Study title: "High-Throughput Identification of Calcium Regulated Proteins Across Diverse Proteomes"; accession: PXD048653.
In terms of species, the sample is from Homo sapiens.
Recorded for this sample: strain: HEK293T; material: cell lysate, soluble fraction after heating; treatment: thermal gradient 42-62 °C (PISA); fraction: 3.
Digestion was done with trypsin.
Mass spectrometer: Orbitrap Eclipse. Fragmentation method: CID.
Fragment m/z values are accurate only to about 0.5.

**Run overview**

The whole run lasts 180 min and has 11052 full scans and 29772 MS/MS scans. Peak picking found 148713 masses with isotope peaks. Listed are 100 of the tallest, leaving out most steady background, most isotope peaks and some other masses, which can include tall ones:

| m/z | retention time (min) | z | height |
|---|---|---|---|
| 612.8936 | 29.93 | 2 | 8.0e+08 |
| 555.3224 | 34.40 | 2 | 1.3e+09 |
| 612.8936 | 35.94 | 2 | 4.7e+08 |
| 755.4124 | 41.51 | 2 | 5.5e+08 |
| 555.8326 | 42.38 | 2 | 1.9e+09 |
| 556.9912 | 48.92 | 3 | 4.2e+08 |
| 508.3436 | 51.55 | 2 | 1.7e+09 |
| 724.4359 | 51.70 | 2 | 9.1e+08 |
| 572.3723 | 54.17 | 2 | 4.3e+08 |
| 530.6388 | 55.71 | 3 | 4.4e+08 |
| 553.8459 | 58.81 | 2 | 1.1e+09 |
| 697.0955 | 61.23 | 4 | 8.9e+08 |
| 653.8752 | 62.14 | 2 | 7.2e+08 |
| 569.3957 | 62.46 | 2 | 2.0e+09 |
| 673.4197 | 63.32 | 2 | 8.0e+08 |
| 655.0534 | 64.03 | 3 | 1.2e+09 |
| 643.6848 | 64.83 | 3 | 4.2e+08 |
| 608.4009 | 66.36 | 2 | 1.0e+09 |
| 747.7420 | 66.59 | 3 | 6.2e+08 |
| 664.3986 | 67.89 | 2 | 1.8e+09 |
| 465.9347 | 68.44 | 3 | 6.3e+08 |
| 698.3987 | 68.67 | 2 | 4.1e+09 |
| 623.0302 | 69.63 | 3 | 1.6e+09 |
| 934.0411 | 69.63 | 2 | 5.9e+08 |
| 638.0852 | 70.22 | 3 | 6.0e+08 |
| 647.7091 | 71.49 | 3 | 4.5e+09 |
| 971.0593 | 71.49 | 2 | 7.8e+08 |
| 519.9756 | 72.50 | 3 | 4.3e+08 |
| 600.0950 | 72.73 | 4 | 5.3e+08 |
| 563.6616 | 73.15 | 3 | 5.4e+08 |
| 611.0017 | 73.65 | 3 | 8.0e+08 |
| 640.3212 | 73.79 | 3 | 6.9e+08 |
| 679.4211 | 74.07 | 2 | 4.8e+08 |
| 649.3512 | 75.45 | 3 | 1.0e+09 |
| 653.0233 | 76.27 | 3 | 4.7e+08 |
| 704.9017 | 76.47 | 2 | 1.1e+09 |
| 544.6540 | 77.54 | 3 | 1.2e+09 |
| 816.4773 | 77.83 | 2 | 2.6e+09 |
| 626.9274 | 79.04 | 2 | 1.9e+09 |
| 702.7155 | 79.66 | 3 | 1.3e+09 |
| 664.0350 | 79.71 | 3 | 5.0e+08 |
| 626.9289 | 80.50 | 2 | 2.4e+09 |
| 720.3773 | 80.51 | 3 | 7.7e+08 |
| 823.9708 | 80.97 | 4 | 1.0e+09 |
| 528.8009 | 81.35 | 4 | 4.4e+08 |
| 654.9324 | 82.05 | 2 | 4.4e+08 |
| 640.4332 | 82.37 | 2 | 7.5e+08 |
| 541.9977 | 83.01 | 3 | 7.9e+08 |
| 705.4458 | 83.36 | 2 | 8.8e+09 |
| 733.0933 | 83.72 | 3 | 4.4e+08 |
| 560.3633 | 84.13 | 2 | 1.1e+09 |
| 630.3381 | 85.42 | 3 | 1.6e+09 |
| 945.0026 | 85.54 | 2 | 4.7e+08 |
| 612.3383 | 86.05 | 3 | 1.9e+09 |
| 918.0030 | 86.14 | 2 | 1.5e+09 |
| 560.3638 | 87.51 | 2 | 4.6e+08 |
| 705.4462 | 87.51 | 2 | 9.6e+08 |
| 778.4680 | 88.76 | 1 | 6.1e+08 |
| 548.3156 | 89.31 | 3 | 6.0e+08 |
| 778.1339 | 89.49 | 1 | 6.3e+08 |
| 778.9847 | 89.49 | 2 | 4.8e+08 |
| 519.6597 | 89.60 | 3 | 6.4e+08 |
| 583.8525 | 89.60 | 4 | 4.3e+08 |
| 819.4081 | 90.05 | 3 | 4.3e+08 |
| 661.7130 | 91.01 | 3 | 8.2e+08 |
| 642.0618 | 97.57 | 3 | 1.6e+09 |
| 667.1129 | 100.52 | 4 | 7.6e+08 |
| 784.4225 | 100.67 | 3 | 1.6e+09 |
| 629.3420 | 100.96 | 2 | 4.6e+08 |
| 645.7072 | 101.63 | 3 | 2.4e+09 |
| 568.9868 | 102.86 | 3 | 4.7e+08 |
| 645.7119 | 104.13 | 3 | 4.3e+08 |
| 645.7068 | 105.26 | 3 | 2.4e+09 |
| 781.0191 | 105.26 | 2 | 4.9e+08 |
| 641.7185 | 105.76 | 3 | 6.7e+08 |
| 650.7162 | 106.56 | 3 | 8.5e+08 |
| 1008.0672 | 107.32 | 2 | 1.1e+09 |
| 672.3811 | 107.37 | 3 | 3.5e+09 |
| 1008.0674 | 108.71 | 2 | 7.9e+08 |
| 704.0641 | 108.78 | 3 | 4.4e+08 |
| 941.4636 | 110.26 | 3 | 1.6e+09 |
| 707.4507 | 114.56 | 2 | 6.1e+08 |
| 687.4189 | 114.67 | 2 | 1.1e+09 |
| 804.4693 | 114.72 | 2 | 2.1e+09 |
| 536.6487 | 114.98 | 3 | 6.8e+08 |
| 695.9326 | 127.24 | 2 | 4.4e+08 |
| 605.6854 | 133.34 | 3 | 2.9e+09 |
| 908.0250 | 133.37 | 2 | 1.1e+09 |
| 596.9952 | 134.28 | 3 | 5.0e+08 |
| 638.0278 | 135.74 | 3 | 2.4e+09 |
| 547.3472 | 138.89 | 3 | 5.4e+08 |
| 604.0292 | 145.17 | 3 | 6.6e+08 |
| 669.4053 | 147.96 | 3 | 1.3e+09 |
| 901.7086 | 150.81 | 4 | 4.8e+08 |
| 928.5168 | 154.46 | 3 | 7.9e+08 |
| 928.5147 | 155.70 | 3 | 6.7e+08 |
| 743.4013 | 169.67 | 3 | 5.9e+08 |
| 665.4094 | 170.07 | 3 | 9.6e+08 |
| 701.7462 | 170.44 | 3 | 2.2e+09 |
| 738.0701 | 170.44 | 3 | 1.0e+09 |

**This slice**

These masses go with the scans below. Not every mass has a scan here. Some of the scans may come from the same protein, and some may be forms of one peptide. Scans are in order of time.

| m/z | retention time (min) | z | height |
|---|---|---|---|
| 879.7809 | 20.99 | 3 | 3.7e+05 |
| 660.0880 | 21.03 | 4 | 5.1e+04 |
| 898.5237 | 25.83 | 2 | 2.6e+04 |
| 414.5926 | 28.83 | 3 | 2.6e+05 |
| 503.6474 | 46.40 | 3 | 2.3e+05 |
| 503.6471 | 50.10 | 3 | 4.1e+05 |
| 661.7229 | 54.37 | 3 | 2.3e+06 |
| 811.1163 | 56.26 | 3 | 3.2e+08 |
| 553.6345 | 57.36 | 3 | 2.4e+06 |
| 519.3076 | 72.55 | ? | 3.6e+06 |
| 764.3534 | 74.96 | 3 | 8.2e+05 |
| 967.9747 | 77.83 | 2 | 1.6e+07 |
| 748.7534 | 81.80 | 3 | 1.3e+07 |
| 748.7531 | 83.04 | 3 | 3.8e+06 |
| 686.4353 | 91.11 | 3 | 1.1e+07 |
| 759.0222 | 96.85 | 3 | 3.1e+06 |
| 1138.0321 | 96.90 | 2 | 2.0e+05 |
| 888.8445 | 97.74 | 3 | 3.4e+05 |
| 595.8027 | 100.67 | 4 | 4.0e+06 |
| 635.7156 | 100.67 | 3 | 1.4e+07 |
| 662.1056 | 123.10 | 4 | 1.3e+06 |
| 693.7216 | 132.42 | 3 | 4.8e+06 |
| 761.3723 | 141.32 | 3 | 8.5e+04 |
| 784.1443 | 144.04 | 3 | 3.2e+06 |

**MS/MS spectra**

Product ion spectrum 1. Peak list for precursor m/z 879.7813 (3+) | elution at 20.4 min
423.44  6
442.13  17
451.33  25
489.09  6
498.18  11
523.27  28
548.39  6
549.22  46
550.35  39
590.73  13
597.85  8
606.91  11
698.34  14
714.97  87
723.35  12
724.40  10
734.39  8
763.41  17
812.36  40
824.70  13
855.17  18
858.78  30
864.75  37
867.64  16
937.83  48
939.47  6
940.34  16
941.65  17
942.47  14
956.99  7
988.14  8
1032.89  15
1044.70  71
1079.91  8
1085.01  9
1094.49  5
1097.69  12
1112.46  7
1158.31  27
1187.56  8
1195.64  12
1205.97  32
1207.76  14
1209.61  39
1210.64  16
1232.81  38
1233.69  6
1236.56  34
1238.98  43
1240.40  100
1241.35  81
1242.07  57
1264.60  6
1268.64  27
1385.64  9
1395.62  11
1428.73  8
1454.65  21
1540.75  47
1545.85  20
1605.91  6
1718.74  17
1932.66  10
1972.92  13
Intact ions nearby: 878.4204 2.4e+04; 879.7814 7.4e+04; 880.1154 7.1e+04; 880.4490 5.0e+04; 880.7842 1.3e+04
Peak annotations: 451.33: y1; 606.91: y5^2+; 714.97: y7^2+; 763.41: b4; 937.83: y11^2+; 1044.70: b13^2+; 1079.91: y4-H2O; 1085.01: b14-H2O^2+; 1094.49: b7; 1097.69: y4; 1195.64: y5-NH3; 1209.61: b8; 1210.64: b8 13C; 1428.73: y7; 1540.75: b11; 1972.92: b12
Peptide call: [+304.2071]-NSQEDSEDSEDK[+304.2071]DVK[+304.2071], 0.99

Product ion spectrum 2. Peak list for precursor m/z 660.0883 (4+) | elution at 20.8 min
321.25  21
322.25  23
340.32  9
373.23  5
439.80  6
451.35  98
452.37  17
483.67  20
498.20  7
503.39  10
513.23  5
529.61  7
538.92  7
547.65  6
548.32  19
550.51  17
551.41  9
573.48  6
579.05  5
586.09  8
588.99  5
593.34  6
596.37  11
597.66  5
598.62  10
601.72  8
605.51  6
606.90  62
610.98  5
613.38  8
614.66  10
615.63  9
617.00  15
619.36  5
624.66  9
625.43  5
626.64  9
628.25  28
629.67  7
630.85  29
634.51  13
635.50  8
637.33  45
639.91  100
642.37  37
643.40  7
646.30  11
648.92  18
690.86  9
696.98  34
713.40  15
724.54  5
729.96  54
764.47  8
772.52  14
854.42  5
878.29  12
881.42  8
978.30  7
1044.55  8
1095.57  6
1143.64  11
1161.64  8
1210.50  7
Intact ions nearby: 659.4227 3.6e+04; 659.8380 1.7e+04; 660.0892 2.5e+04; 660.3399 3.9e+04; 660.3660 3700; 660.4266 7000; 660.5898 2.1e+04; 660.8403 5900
The same neutral mass as scan 1, in a different charge state and at about the same time. Recurring here: scan 1's b13^2+, y1 and y5^2+.
Peak annotations: 451.35: y1; 452.37: y1 13C; 538.92: b7-H2O^2+; 550.51: y2; 596.37: b8-H2O^2+; 605.51: b8^2+; 606.90: y5^2+; 634.51: b3; 639.91: b9-H2O^2+; 648.92: b9^2+; 713.40: b10^2+; 772.52: y8^2+; 878.29: b5; 1044.55: b13^2+
Peptide call: [+304.2071]-NSQEDSEDSEDK[+304.2071]DVK[+304.2071], 0.99

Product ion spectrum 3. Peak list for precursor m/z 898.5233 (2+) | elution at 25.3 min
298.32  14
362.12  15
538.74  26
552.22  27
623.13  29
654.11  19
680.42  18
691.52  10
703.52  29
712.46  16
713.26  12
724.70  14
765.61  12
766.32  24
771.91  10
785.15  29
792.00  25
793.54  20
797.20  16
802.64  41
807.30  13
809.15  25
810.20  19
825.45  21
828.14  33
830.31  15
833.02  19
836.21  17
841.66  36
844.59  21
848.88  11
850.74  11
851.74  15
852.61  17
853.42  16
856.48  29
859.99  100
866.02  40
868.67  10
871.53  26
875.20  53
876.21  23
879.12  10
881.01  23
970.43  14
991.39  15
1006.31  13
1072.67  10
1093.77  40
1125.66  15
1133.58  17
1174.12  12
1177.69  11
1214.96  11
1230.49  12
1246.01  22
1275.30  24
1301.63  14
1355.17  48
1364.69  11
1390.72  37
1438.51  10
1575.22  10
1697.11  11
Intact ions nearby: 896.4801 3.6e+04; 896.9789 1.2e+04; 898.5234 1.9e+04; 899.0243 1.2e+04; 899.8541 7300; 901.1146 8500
Peak annotations: 552.22: y2; 623.13: y3; 703.52: b4; 1072.67: b8; 1093.77: y8; 1390.72: y11
Peptide call: [+304.2071]-TPVTPSQGTATK[+304.2071], 0.90

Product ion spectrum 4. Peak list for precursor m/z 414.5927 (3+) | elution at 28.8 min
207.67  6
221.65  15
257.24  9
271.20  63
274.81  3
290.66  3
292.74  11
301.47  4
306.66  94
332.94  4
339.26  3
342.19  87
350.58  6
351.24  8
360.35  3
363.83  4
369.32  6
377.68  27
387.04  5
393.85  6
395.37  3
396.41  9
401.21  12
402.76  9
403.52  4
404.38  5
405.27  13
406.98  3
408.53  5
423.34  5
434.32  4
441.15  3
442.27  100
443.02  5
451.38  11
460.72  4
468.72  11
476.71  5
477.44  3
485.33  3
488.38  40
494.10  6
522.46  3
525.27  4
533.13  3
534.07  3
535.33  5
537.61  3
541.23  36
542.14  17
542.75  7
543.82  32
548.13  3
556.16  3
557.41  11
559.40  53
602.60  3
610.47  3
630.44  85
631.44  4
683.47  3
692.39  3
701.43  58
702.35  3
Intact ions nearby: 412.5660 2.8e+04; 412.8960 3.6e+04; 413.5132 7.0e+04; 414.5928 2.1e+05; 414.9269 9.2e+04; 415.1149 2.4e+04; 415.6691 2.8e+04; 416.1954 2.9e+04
Peak annotations: 221.65: b1^2+; 342.19: b4^2+; 351.24: y7^2+; 377.68: b5^2+; 401.21: y3; 442.27: b1; 468.72: b7-H2O^2+; 488.38: y4; 541.23: b2; 542.14: b2 13C; 559.40: y5; 630.44: y6; 631.44: y6 13C; 701.43: y7; 702.35: y7 13C
Peptide call: [+304.2071]-HVAAASLIR, 0.99

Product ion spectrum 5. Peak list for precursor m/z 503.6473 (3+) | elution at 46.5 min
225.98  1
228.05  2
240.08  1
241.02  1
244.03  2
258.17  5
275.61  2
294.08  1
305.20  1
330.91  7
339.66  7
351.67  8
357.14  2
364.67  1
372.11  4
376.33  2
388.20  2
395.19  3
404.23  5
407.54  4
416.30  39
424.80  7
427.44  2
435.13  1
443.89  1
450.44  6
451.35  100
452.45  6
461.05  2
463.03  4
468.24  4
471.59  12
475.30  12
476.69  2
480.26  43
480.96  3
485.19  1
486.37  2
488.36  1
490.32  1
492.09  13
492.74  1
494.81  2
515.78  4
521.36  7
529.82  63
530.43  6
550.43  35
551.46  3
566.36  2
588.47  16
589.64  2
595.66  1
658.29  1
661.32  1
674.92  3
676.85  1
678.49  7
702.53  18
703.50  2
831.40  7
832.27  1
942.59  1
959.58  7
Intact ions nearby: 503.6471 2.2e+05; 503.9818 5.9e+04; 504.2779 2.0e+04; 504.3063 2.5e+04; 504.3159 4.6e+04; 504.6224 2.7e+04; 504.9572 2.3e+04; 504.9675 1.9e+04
Peak annotations: 416.30: b5^2+; 424.80: y5^2+; 451.35: y1; 452.45: y1 13C; 471.59: b6-H2O^2+; 480.26: b6^2+; 529.82: b7^2+; 550.43: y2; 551.46: y2 13C; 678.49: y3; 959.58: b6
Peptide call: [+304.2071]-EVQGLQVK[+304.2071], 0.85

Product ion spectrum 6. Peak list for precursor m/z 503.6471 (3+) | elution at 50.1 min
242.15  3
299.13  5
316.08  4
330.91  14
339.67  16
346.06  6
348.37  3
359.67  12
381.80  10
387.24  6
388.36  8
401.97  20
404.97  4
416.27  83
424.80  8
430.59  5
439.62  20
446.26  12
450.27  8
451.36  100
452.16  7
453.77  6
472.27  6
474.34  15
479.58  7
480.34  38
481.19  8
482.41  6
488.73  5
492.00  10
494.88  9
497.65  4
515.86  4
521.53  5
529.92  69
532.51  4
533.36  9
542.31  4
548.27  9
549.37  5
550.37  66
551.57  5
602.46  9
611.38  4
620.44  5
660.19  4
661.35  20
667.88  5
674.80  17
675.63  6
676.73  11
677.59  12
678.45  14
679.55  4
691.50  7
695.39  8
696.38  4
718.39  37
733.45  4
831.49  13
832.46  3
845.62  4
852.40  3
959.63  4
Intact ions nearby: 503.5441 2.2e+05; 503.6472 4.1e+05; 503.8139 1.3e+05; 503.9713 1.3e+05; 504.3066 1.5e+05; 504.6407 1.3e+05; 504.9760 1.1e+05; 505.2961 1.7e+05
The same precursor as scan 5, but 4 min later. Recurring here: that scan's b5^2+, b6^2+, b7^2+, y1, y2, y3 and y5^2+.
Peak annotations: 339.67: y3^2+; 359.67: b4^2+; 416.27: b5^2+; 424.80: y5^2+; 451.36: y1; 452.16: y1 13C; 480.34: b6^2+; 488.73: y6^2+; 529.92: b7^2+; 533.36: b2; 550.37: y2; 661.35: b3; 678.45: y3; 679.55: y3 13C; 718.39: b4; 831.49: b5; 832.46: b5 13C
Peptide call: [+304.2071]-EVQGLQVK[+304.2071], 0.99

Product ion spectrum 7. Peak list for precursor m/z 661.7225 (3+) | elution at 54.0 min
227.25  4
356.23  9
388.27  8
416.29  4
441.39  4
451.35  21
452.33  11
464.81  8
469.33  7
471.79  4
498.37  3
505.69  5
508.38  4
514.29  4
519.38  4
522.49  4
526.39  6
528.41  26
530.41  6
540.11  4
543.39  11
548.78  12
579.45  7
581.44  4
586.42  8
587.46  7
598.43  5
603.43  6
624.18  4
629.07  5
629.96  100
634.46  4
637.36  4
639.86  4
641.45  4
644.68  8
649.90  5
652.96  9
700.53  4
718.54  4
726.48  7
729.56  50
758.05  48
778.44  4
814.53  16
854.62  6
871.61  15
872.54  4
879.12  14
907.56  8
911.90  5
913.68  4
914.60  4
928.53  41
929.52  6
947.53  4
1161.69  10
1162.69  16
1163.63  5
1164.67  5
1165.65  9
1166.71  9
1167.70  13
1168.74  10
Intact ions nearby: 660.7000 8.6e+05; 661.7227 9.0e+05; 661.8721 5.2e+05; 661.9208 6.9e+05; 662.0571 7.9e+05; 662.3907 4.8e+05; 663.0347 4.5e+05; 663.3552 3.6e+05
Peak annotations: 227.25: b2; 356.23: b3; 416.29: y7^2+; 451.35: b4-H2O; 464.81: y8^2+; 469.33: b4; 508.38: b5-H2O; 514.29: y4-H2O; 526.39: b5; 528.41: b7^2+; 543.39: y12^3+; 586.42: y13^3+ or y5-NH3; 603.43: y5; 641.45: b9^2+; 726.48: b11^2+; 729.56: y10^2+; 758.05: y11^2+; 814.53: y12^2+; 854.62: b13^2+; 879.12: y13^2+; 928.53: y8; 929.52: y8 13C
Peptide call: LLELGPK[+304.2071]PEVAQQTR, 0.99

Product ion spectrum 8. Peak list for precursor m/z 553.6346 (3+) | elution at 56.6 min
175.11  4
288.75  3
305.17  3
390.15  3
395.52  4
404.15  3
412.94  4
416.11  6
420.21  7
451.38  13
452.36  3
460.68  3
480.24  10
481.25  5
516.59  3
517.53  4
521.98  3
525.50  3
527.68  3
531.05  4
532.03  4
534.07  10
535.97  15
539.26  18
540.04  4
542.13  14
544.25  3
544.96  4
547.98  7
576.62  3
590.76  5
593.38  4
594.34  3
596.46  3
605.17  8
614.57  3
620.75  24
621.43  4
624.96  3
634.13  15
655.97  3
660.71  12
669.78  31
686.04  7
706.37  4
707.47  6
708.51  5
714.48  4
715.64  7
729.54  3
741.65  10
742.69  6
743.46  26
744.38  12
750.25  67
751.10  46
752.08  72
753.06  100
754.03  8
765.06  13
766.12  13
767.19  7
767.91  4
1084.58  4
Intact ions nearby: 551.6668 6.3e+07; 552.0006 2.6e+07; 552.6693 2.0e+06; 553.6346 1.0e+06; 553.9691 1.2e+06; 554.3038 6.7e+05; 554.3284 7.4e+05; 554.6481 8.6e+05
Peak annotations: 175.11: y1; 305.17: y2-NH3; 420.21: b1; 480.24: y4; 534.07: b6^2+; 542.13: y9^2+; 593.38: y5; 620.75: y10^2+; 634.13: b8^2+; 660.71: b9-H2O^2+ or b9-NH3^2+; 669.78: b9^2+; 706.37: b3-NH3; 707.47: y6
Peptide call: [+304.2071]-DRFTQNLSAFR, 0.99

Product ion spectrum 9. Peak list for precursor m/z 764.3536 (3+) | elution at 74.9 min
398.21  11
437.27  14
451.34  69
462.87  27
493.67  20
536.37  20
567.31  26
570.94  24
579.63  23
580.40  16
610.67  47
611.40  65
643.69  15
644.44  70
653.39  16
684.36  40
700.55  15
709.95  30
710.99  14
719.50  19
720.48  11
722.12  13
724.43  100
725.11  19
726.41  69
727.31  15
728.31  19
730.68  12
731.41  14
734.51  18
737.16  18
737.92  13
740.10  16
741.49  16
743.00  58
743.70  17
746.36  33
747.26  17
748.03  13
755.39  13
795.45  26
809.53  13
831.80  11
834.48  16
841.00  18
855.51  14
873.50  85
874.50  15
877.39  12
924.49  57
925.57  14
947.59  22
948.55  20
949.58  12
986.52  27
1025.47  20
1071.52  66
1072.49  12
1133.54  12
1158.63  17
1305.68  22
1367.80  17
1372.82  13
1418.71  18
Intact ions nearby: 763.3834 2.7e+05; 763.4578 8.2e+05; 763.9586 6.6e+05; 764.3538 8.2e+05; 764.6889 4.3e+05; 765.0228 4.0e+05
Peak annotations: 437.27: y4^2+; 451.34: y1; 536.37: b7^2+; 567.31: y6^2+; 570.94: b8-H2O^2+; 610.67: y7^2+; 611.40: y2; 644.44: b9-H2O^2+; 653.39: b9^2+; 684.36: y8^2+; 709.95: b10^2+; 724.43: b4; 726.41: y3; 727.31: y3 13C; 795.45: b5; 841.00: b12^2+; 855.51: y4-H2O; 873.50: y4; 874.50: y4 13C; 924.49: b6; 925.57: b6 13C; 986.52: y5; 1071.52: b7; 1072.49: b7 13C; 1133.54: y6; 1158.63: b8; 1305.68: b9; 1367.80: y8; 1418.71: b10
Peptide call: [+304.2071]-MAC[+57.0215]GAEFSM[+15.9949]IM[+15.9949]DC[+57.0215]K[+304.2071], 0.99

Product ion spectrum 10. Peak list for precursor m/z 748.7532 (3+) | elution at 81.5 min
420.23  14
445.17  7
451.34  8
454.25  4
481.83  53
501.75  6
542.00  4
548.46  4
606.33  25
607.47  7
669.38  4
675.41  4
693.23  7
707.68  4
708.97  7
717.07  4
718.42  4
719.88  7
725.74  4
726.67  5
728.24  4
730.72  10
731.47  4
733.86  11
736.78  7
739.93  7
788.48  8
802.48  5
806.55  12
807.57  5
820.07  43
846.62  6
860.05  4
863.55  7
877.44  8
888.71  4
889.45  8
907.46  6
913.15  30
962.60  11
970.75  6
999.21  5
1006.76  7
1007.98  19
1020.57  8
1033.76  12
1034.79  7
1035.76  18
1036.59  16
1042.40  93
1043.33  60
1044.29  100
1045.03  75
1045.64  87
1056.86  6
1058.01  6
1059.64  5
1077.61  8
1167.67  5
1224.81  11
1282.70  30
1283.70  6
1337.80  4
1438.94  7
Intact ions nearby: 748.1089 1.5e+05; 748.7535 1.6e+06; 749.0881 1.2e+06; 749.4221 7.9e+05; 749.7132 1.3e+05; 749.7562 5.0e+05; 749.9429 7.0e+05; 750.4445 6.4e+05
Peak annotations: 420.23: b1; 481.83: y5^2+; 606.33: b3; 669.38: y8^2+; 675.41: b4-H2O; 693.23: b4; 719.88: y9^2+; 788.48: b5-H2O; 806.55: b5; 807.57: b5 13C; 820.07: y11^2+; 846.62: y4-NH3; 863.55: y4; 877.44: y12^2+; 889.45: b6-H2O; 907.46: b6; 913.15: y13^2+; 962.60: y5; 1020.57: b7; 1035.76: b13^2+; 1059.64: y6-H2O; 1077.61: y6; 1167.67: b8; 1224.81: y7; 1282.70: b9; 1283.70: b9 13C; 1337.80: y8; 1438.94: y9
Peptide call: [+304.2071]-DADSITLFDVQQK[+304.2071]R, 0.99

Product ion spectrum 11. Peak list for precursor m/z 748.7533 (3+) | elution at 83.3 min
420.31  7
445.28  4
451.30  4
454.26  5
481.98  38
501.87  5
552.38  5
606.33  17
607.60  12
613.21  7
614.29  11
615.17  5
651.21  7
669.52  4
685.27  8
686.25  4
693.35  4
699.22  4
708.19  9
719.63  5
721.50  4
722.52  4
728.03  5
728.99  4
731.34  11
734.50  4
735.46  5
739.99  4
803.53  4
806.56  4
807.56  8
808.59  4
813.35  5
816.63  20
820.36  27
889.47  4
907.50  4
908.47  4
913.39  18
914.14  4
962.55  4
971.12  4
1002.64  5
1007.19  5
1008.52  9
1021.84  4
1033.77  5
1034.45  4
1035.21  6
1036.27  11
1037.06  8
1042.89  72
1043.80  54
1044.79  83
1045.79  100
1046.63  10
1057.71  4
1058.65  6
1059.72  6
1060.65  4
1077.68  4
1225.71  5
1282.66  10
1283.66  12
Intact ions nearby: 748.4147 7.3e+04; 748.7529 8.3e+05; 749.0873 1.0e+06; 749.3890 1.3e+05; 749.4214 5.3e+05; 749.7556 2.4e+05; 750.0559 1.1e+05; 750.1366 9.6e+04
The same precursor as scan 10, but 2 min later. The peaks in common include that scan's b6, b9, y5, y5^2+, y6, y8^2+, y11^2+ and y13^2+.
Peak annotations: 420.31: b1; 481.98: y5^2+; 606.33: b3; 607.60: y2; 669.52: y8^2+; 693.35: b4; 735.46: y3; 806.56: b5; 820.36: y11^2+; 889.47: b6-H2O; 907.50: b6; 913.39: y13^2+; 962.55: y5; 1077.68: y6; 1282.66: b9
Peptide call: [+304.2071]-DADSITLFDVQQK[+304.2071]R, 0.99

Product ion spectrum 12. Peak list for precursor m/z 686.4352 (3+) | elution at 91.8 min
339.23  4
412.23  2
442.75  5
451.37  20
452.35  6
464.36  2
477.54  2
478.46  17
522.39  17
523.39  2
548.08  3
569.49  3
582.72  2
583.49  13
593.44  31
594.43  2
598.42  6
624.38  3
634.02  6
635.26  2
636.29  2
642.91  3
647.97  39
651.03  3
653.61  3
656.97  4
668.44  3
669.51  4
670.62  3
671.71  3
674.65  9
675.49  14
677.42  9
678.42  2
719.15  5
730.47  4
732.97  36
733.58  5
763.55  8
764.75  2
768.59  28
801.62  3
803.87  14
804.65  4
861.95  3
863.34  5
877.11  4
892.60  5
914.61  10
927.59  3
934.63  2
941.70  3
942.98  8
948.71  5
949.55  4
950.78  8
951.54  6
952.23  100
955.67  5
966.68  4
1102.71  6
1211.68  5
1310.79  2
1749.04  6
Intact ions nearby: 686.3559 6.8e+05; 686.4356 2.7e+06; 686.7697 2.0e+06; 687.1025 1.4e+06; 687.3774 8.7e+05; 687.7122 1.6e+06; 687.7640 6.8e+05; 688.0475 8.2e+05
Peak annotations: 451.37: y1; 452.35: b1; 478.46: b3^2+; 522.39: y2; 523.39: y2 13C; 583.49: b5^2+; 593.44: y3; 594.43: y3 13C; 647.97: b6^2+; 674.65: b7-H2O^2+; 675.49: y4-NH3; 732.97: b8^2+; 763.55: y5; 768.59: b9^2+; 803.87: y10^2+ or b10^2+; 892.60: y6; 927.59: a3; 955.67: b3; 1102.71: y8
Peptide call: [+304.2071]-FK[+304.2071]APLEAVAAK[+304.2071], 0.99

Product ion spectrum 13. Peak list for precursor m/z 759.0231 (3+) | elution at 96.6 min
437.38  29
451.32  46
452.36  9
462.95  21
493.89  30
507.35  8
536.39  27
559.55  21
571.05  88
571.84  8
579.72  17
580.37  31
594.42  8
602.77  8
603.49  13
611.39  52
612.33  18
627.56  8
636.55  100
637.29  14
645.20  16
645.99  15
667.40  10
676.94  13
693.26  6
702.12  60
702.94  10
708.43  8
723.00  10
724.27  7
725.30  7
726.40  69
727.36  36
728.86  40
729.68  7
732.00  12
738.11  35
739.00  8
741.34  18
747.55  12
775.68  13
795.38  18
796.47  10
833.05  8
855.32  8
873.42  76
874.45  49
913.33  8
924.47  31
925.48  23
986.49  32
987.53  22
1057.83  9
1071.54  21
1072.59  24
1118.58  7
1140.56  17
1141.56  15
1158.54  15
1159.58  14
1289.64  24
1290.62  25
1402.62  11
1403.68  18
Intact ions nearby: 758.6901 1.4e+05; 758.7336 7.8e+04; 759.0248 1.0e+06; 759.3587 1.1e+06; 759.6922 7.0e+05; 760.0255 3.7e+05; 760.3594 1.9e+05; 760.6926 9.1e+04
Compared with scan 9, the neutral mass is about 15.99 Da lighter. Recurring here: that scan's b7^2+, b8, y1, y2, y3, y4, y4^2+ and y5. Shifted by that mass, divided by the ion's charge: that scan's b9 to 1289.64, b9^2+ to 645.20, b10 to 1402.62, b10^2+ to 702.12, b12^2+ to 833.05.
Peak annotations: 437.38: y4^2+; 451.32: y1; 452.36: y1 13C; 493.89: y5^2+; 507.35: b2; 536.39: b7^2+; 559.55: y6^2+; 571.05: b8-H2O^2+; 579.72: b8^2+; 602.77: y7^2+; 611.39: y2; 612.33: y2 13C; 636.55: b9-H2O^2+; 645.20: b9^2+; 667.40: b3 or y8-H2O^2+; 702.12: b10^2+; 708.43: y3-H2O; 724.27: b4; 726.40: y3; 727.36: y3 13C; 732.00: y9-H2O^2+; 741.34: y9^2+; 795.38: b5; 796.47: b5 13C; 833.05: b12^2+; 873.42: y4; 874.45: y4 13C; 924.47: b6; 925.48: b6 13C; 986.49: y5; 987.53: y5 13C; 1071.54: b7; 1140.56: b8-H2O; 1141.56: b8-H2O 13C; 1158.54: b8; 1159.58: b8 13C; 1289.64: b9; 1402.62: b10
Peptide call: [+304.2071]-MAC[+57.0215]GAEFSMIM[+15.9949]DC[+57.0215]K[+304.2071], 0.99

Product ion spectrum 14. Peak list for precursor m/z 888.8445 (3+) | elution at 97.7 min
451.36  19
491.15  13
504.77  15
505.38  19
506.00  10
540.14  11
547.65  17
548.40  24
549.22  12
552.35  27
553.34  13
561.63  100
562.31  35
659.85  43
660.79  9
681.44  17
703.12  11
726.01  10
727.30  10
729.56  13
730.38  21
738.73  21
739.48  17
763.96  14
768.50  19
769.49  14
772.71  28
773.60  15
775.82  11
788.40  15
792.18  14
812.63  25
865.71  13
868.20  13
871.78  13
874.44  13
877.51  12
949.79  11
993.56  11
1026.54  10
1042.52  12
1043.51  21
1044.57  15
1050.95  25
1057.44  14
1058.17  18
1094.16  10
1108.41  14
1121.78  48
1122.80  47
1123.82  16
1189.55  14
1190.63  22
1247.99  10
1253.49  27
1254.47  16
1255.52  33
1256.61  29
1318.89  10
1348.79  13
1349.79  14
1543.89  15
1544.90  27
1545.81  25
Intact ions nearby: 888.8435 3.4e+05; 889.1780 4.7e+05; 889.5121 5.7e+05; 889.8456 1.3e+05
Peak annotations: 451.36: y1; 504.77: b4^2+; 552.35: y2; 553.34: y2 13C; 561.63: b5^2+; 659.85: b7^2+; 681.44: y3; 703.12: b8^2+; 729.56: b9-H2O^2+; 738.73: b9^2+; 768.50: y4; 772.71: y11^2+; 1042.52: y6; 1057.44: b14^2+; 1121.78: b5; 1189.55: y7; 1543.89: y11
Peptide call: [+304.2071]-K[+304.2071]LSAIPVSAFC[+57.0215]NSETK[+304.2071], 0.99

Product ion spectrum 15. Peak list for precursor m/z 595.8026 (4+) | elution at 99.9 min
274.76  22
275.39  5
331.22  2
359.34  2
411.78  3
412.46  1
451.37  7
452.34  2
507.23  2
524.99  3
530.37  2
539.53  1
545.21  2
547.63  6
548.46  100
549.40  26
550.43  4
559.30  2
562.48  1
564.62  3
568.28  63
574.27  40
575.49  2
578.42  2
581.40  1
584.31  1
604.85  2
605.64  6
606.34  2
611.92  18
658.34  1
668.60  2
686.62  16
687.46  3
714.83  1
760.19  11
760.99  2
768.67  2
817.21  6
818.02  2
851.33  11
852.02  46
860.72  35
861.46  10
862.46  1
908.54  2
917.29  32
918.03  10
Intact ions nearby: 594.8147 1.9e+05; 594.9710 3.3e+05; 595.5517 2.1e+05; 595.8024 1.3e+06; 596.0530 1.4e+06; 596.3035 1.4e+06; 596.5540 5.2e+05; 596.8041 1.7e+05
Peak annotations: 274.76: y2^2+; 331.22: y3^2+; 411.78: b4^2+; 451.37: y1; 452.34: y1 13C; 524.99: b6^2+; 548.46: y2; 549.40: y2 13C; 574.27: b2-H2O; 604.85: b7^2+; 686.62: b8^2+; 760.19: b9^2+; 817.21: b10^2+; 851.33: b11-H2O^2+; 860.72: b11^2+; 917.29: b12^2+
Peptide call: [+304.2071]-RMDDPEC[+57.0215]YFNSLPK[+304.2071], 0.99

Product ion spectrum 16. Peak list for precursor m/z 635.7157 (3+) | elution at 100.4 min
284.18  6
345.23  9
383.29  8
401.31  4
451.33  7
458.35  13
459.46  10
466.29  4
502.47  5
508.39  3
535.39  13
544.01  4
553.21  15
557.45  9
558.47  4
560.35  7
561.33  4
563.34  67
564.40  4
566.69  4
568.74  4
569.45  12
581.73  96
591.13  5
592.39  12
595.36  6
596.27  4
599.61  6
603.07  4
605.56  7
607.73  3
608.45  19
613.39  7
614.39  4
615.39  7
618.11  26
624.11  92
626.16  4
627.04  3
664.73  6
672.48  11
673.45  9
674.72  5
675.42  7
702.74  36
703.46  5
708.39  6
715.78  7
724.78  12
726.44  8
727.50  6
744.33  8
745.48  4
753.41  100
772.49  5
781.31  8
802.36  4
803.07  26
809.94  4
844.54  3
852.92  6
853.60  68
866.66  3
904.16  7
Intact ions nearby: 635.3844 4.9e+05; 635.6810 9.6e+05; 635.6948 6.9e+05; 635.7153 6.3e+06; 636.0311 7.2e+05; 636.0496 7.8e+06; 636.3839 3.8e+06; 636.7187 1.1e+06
Peak annotations: 284.18: b3-H2O; 345.23: y3; 383.29: b4-H2O; 401.31: b4; 458.35: y4; 535.39: y12^3+; 553.21: y7^2+; 557.45: y5; 558.47: y5 13C; 581.73: y8^2+; 608.45: b9-H2O^2+; 613.39: b6-H2O; 672.48: y6; 702.74: y10^2+; 724.78: b11^2+; 726.44: b7-H2O; 753.41: y11^2+
Peptide call: VTTVTEIGK[+304.2071]DVIGLR, 0.99

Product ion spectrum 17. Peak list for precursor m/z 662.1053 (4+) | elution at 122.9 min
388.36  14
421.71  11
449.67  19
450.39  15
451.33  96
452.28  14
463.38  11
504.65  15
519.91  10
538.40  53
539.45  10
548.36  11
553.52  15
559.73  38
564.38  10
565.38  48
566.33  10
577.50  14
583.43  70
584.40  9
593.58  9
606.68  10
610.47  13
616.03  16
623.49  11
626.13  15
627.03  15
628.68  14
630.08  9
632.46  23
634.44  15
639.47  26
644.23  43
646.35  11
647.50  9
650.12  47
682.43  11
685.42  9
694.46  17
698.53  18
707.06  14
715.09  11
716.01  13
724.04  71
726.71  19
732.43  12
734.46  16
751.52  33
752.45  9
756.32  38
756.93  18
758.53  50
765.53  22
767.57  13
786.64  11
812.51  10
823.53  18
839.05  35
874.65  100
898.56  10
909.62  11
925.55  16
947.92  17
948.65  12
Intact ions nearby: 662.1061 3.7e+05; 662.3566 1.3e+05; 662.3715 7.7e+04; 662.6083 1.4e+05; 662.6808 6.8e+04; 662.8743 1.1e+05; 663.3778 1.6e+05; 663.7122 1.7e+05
Peak annotations: 451.33: y1; 452.28: y1 13C; 565.38: y2; 566.33: y2 13C; 593.58: b8^2+; 644.23: b9^2+; 694.46: y3; 716.01: b11^2+; 751.52: y4; 752.45: y4 13C; 765.53: b12^2+; 839.05: b13^2+; 874.65: b14^2+; 898.56: y5
Peptide call: [+304.2071]-N[+0.9840]HTLALTETGSVFAFGENK[+304.2071], 0.90

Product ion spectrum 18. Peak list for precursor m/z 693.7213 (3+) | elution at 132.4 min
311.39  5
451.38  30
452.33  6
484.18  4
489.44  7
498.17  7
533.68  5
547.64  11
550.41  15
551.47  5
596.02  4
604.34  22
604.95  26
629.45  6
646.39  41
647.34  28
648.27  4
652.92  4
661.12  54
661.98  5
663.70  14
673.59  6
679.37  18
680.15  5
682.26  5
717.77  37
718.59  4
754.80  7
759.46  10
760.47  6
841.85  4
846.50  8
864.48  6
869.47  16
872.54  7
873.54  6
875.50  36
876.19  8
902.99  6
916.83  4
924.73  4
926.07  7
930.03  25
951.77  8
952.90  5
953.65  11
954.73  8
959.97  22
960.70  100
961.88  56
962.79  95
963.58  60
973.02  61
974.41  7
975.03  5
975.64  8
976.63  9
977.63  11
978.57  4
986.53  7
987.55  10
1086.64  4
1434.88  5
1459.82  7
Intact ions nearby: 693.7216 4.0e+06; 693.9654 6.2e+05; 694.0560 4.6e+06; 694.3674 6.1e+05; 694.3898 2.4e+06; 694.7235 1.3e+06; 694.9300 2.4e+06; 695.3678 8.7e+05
Peak annotations: 311.39: b2^2+; 547.64: b6^2+; 604.34: b7^2+ or b2-NH3; 646.39: y5; 661.12: b8^2+; 717.77: b9^2+; 759.46: y6; 760.47: y6 13C; 864.48: b4-NH3; 872.54: y7; 976.63: b5-H2O; 977.63: b5-NH3; 978.57: b5-NH3 13C; 986.53: y8
Peptide call: [+304.2071]-C[+57.0215]RPYLVNLLPC[+57.0215]LTR, 0.99

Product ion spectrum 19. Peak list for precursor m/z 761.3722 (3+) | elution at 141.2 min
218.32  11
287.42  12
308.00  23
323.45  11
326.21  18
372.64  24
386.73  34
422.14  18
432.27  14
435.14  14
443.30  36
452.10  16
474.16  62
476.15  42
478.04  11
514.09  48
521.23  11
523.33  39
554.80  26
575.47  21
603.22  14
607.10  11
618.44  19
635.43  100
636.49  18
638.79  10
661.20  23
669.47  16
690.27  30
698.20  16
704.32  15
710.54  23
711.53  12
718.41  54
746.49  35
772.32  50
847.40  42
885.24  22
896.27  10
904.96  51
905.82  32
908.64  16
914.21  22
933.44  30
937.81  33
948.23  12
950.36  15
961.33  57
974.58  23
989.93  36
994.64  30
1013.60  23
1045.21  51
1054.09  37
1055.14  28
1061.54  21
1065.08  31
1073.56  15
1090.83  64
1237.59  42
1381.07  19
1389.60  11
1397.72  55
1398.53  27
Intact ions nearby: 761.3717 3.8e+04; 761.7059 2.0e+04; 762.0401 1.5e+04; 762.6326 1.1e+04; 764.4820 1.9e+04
Peak annotations: 386.73: b4^2+; 443.30: b5^2+; 474.16: y4; 476.15: a2; 523.33: b6^2+; 603.22: y5; 635.43: b3; 636.49: b3 13C; 661.20: b8^2+; 718.41: b9^2+; 772.32: b4; 847.40: y7; 904.96: b12^2+; 933.44: b13^2+; 961.33: y8; 989.93: b14^2+; 1237.59: y10; 1397.72: y11; 1398.53: y11 13C
Peptide call: [+304.2071]-QAMHLC[+57.0215]FENLMEGIER, 0.99

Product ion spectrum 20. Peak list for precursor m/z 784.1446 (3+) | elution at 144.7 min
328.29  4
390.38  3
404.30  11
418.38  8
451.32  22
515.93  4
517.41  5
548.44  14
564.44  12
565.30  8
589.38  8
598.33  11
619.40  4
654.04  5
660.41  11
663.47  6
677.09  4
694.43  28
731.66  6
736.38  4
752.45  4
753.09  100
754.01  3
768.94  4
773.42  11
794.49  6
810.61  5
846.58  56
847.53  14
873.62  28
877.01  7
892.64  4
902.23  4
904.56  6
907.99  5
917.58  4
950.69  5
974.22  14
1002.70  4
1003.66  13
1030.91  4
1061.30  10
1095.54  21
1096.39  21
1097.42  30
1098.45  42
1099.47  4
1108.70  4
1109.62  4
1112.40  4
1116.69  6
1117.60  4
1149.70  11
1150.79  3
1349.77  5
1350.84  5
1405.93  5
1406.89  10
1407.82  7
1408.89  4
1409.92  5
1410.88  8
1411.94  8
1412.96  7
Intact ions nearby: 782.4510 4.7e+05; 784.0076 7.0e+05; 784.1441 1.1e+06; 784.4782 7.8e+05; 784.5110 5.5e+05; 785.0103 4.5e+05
Peak annotations: 404.30: b1; 451.32: y1; 515.93: y3^2+; 517.41: b2; 589.38: y4^2+; 598.33: y2; 654.04: y5^2+; 731.66: b4; 753.09: y7^2+; 810.61: y8^2+; 846.58: b5; 847.53: b5 13C; 877.01: b10^2+; 917.58: y10^2+; 950.69: b11^2+; 974.22: y11^2+
Peptide call: [+304.2071]-VLTIDPTEFK[+304.2071]FK[+304.2071], 0.99

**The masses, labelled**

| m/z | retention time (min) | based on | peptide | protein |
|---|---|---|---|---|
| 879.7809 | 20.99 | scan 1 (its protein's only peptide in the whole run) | [+304.2071]-NSQEDSEDSEDK[+304.2071]DVK[+304.2071] | NUCKS1 (rests on one peptide) |
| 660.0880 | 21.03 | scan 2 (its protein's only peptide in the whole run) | [+304.2071]-NSQEDSEDSEDK[+304.2071]DVK[+304.2071] | NUCKS1 (rests on one peptide) |
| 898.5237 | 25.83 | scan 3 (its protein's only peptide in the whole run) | [+304.2071]-TPVTPSQGTATK[+304.2071] | STK33 (rests on one peptide) |
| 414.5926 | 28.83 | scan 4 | [+304.2071]-HVAAASLIR | HTT |
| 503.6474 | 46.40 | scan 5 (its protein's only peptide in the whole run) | [+304.2071]-EVQGLQVK[+304.2071] | RBBP8 (rests on one peptide) |
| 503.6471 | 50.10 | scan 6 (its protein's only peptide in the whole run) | [+304.2071]-EVQGLQVK[+304.2071] | RBBP8 (rests on one peptide) |
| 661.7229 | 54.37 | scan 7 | LLELGPK[+304.2071]PEVAQQTR | COPA |
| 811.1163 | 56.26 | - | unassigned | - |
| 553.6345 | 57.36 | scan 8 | [+304.2071]-DRFTQNLSAFR | XPO7 |
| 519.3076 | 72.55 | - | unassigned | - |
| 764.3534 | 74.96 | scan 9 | [+304.2071]-MAC[+57.0215]GAEFSM[+15.9949]IM[+15.9949]DC[+57.0215]K[+304.2071] | RCC2 |
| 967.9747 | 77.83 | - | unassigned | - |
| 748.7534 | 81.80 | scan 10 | [+304.2071]-DADSITLFDVQQK[+304.2071]R | COPA |
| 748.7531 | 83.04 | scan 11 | [+304.2071]-DADSITLFDVQQK[+304.2071]R | COPA |
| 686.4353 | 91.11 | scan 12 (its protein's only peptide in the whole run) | [+304.2071]-FK[+304.2071]APLEAVAAK[+304.2071] | SCGB1D1 (rests on one peptide) |
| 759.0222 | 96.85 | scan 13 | [+304.2071]-MAC[+57.0215]GAEFSMIM[+15.9949]DC[+57.0215]K[+304.2071] | RCC2 |
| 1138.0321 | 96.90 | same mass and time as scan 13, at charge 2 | [+304.2071]-MAC[+57.0215]GAEFSMIM[+15.9949]DC[+57.0215]K[+304.2071] | RCC2 |
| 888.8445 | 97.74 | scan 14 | [+304.2071]-K[+304.2071]LSAIPVSAFC[+57.0215]NSETK[+304.2071] | KYAT3 |
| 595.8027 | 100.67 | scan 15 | [+304.2071]-RMDDPEC[+57.0215]YFNSLPK[+304.2071] | KYAT3 |
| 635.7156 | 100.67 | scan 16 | VTTVTEIGK[+304.2071]DVIGLR | COPA |
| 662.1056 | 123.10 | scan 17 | [+304.2071]-N[+0.9840]HTLALTETGSVFAFGENK[+304.2071] | RCC2 |
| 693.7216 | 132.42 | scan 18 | [+304.2071]-C[+57.0215]RPYLVNLLPC[+57.0215]LTR | HTT |
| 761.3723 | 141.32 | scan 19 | [+304.2071]-QAMHLC[+57.0215]FENLMEGIER | XPO7 |
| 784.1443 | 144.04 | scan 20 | [+304.2071]-VLTIDPTEFK[+304.2071]FK[+304.2071] | COPA |

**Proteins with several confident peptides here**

- Scans 4 and 18: 2 peptides of Huntingtin (HTT, P42858). These scans cover residues 202-215 and 925-933 of its 3142 residues.
- Scans 7, 10, 11, 16 and 20: 4 peptides of Coatomer subunit alpha (COPA, P53621). These scans cover residues 468-481, 589-600, 1128-1142 and 1203-1217 of its 1224 residues.
- Scans 8 and 19: 2 peptides of Exportin-7 (XPO7, Q9UIA9). These scans cover residues 1033-1048 and 1056-1066 of its 1087 residues.
- Scans 9, 13 and 17: 2 peptides of Protein RCC2 (RCC2, Q9P258). These scans cover residues 212-230 and 259-272 of its 522 residues.
- Scans 14 and 15: 2 peptides of Kynurenine--oxoglutarate transaminase 3 (KYAT3, Q6YP21). These scans cover residues 331-344 and 406-421 of its 454 residues.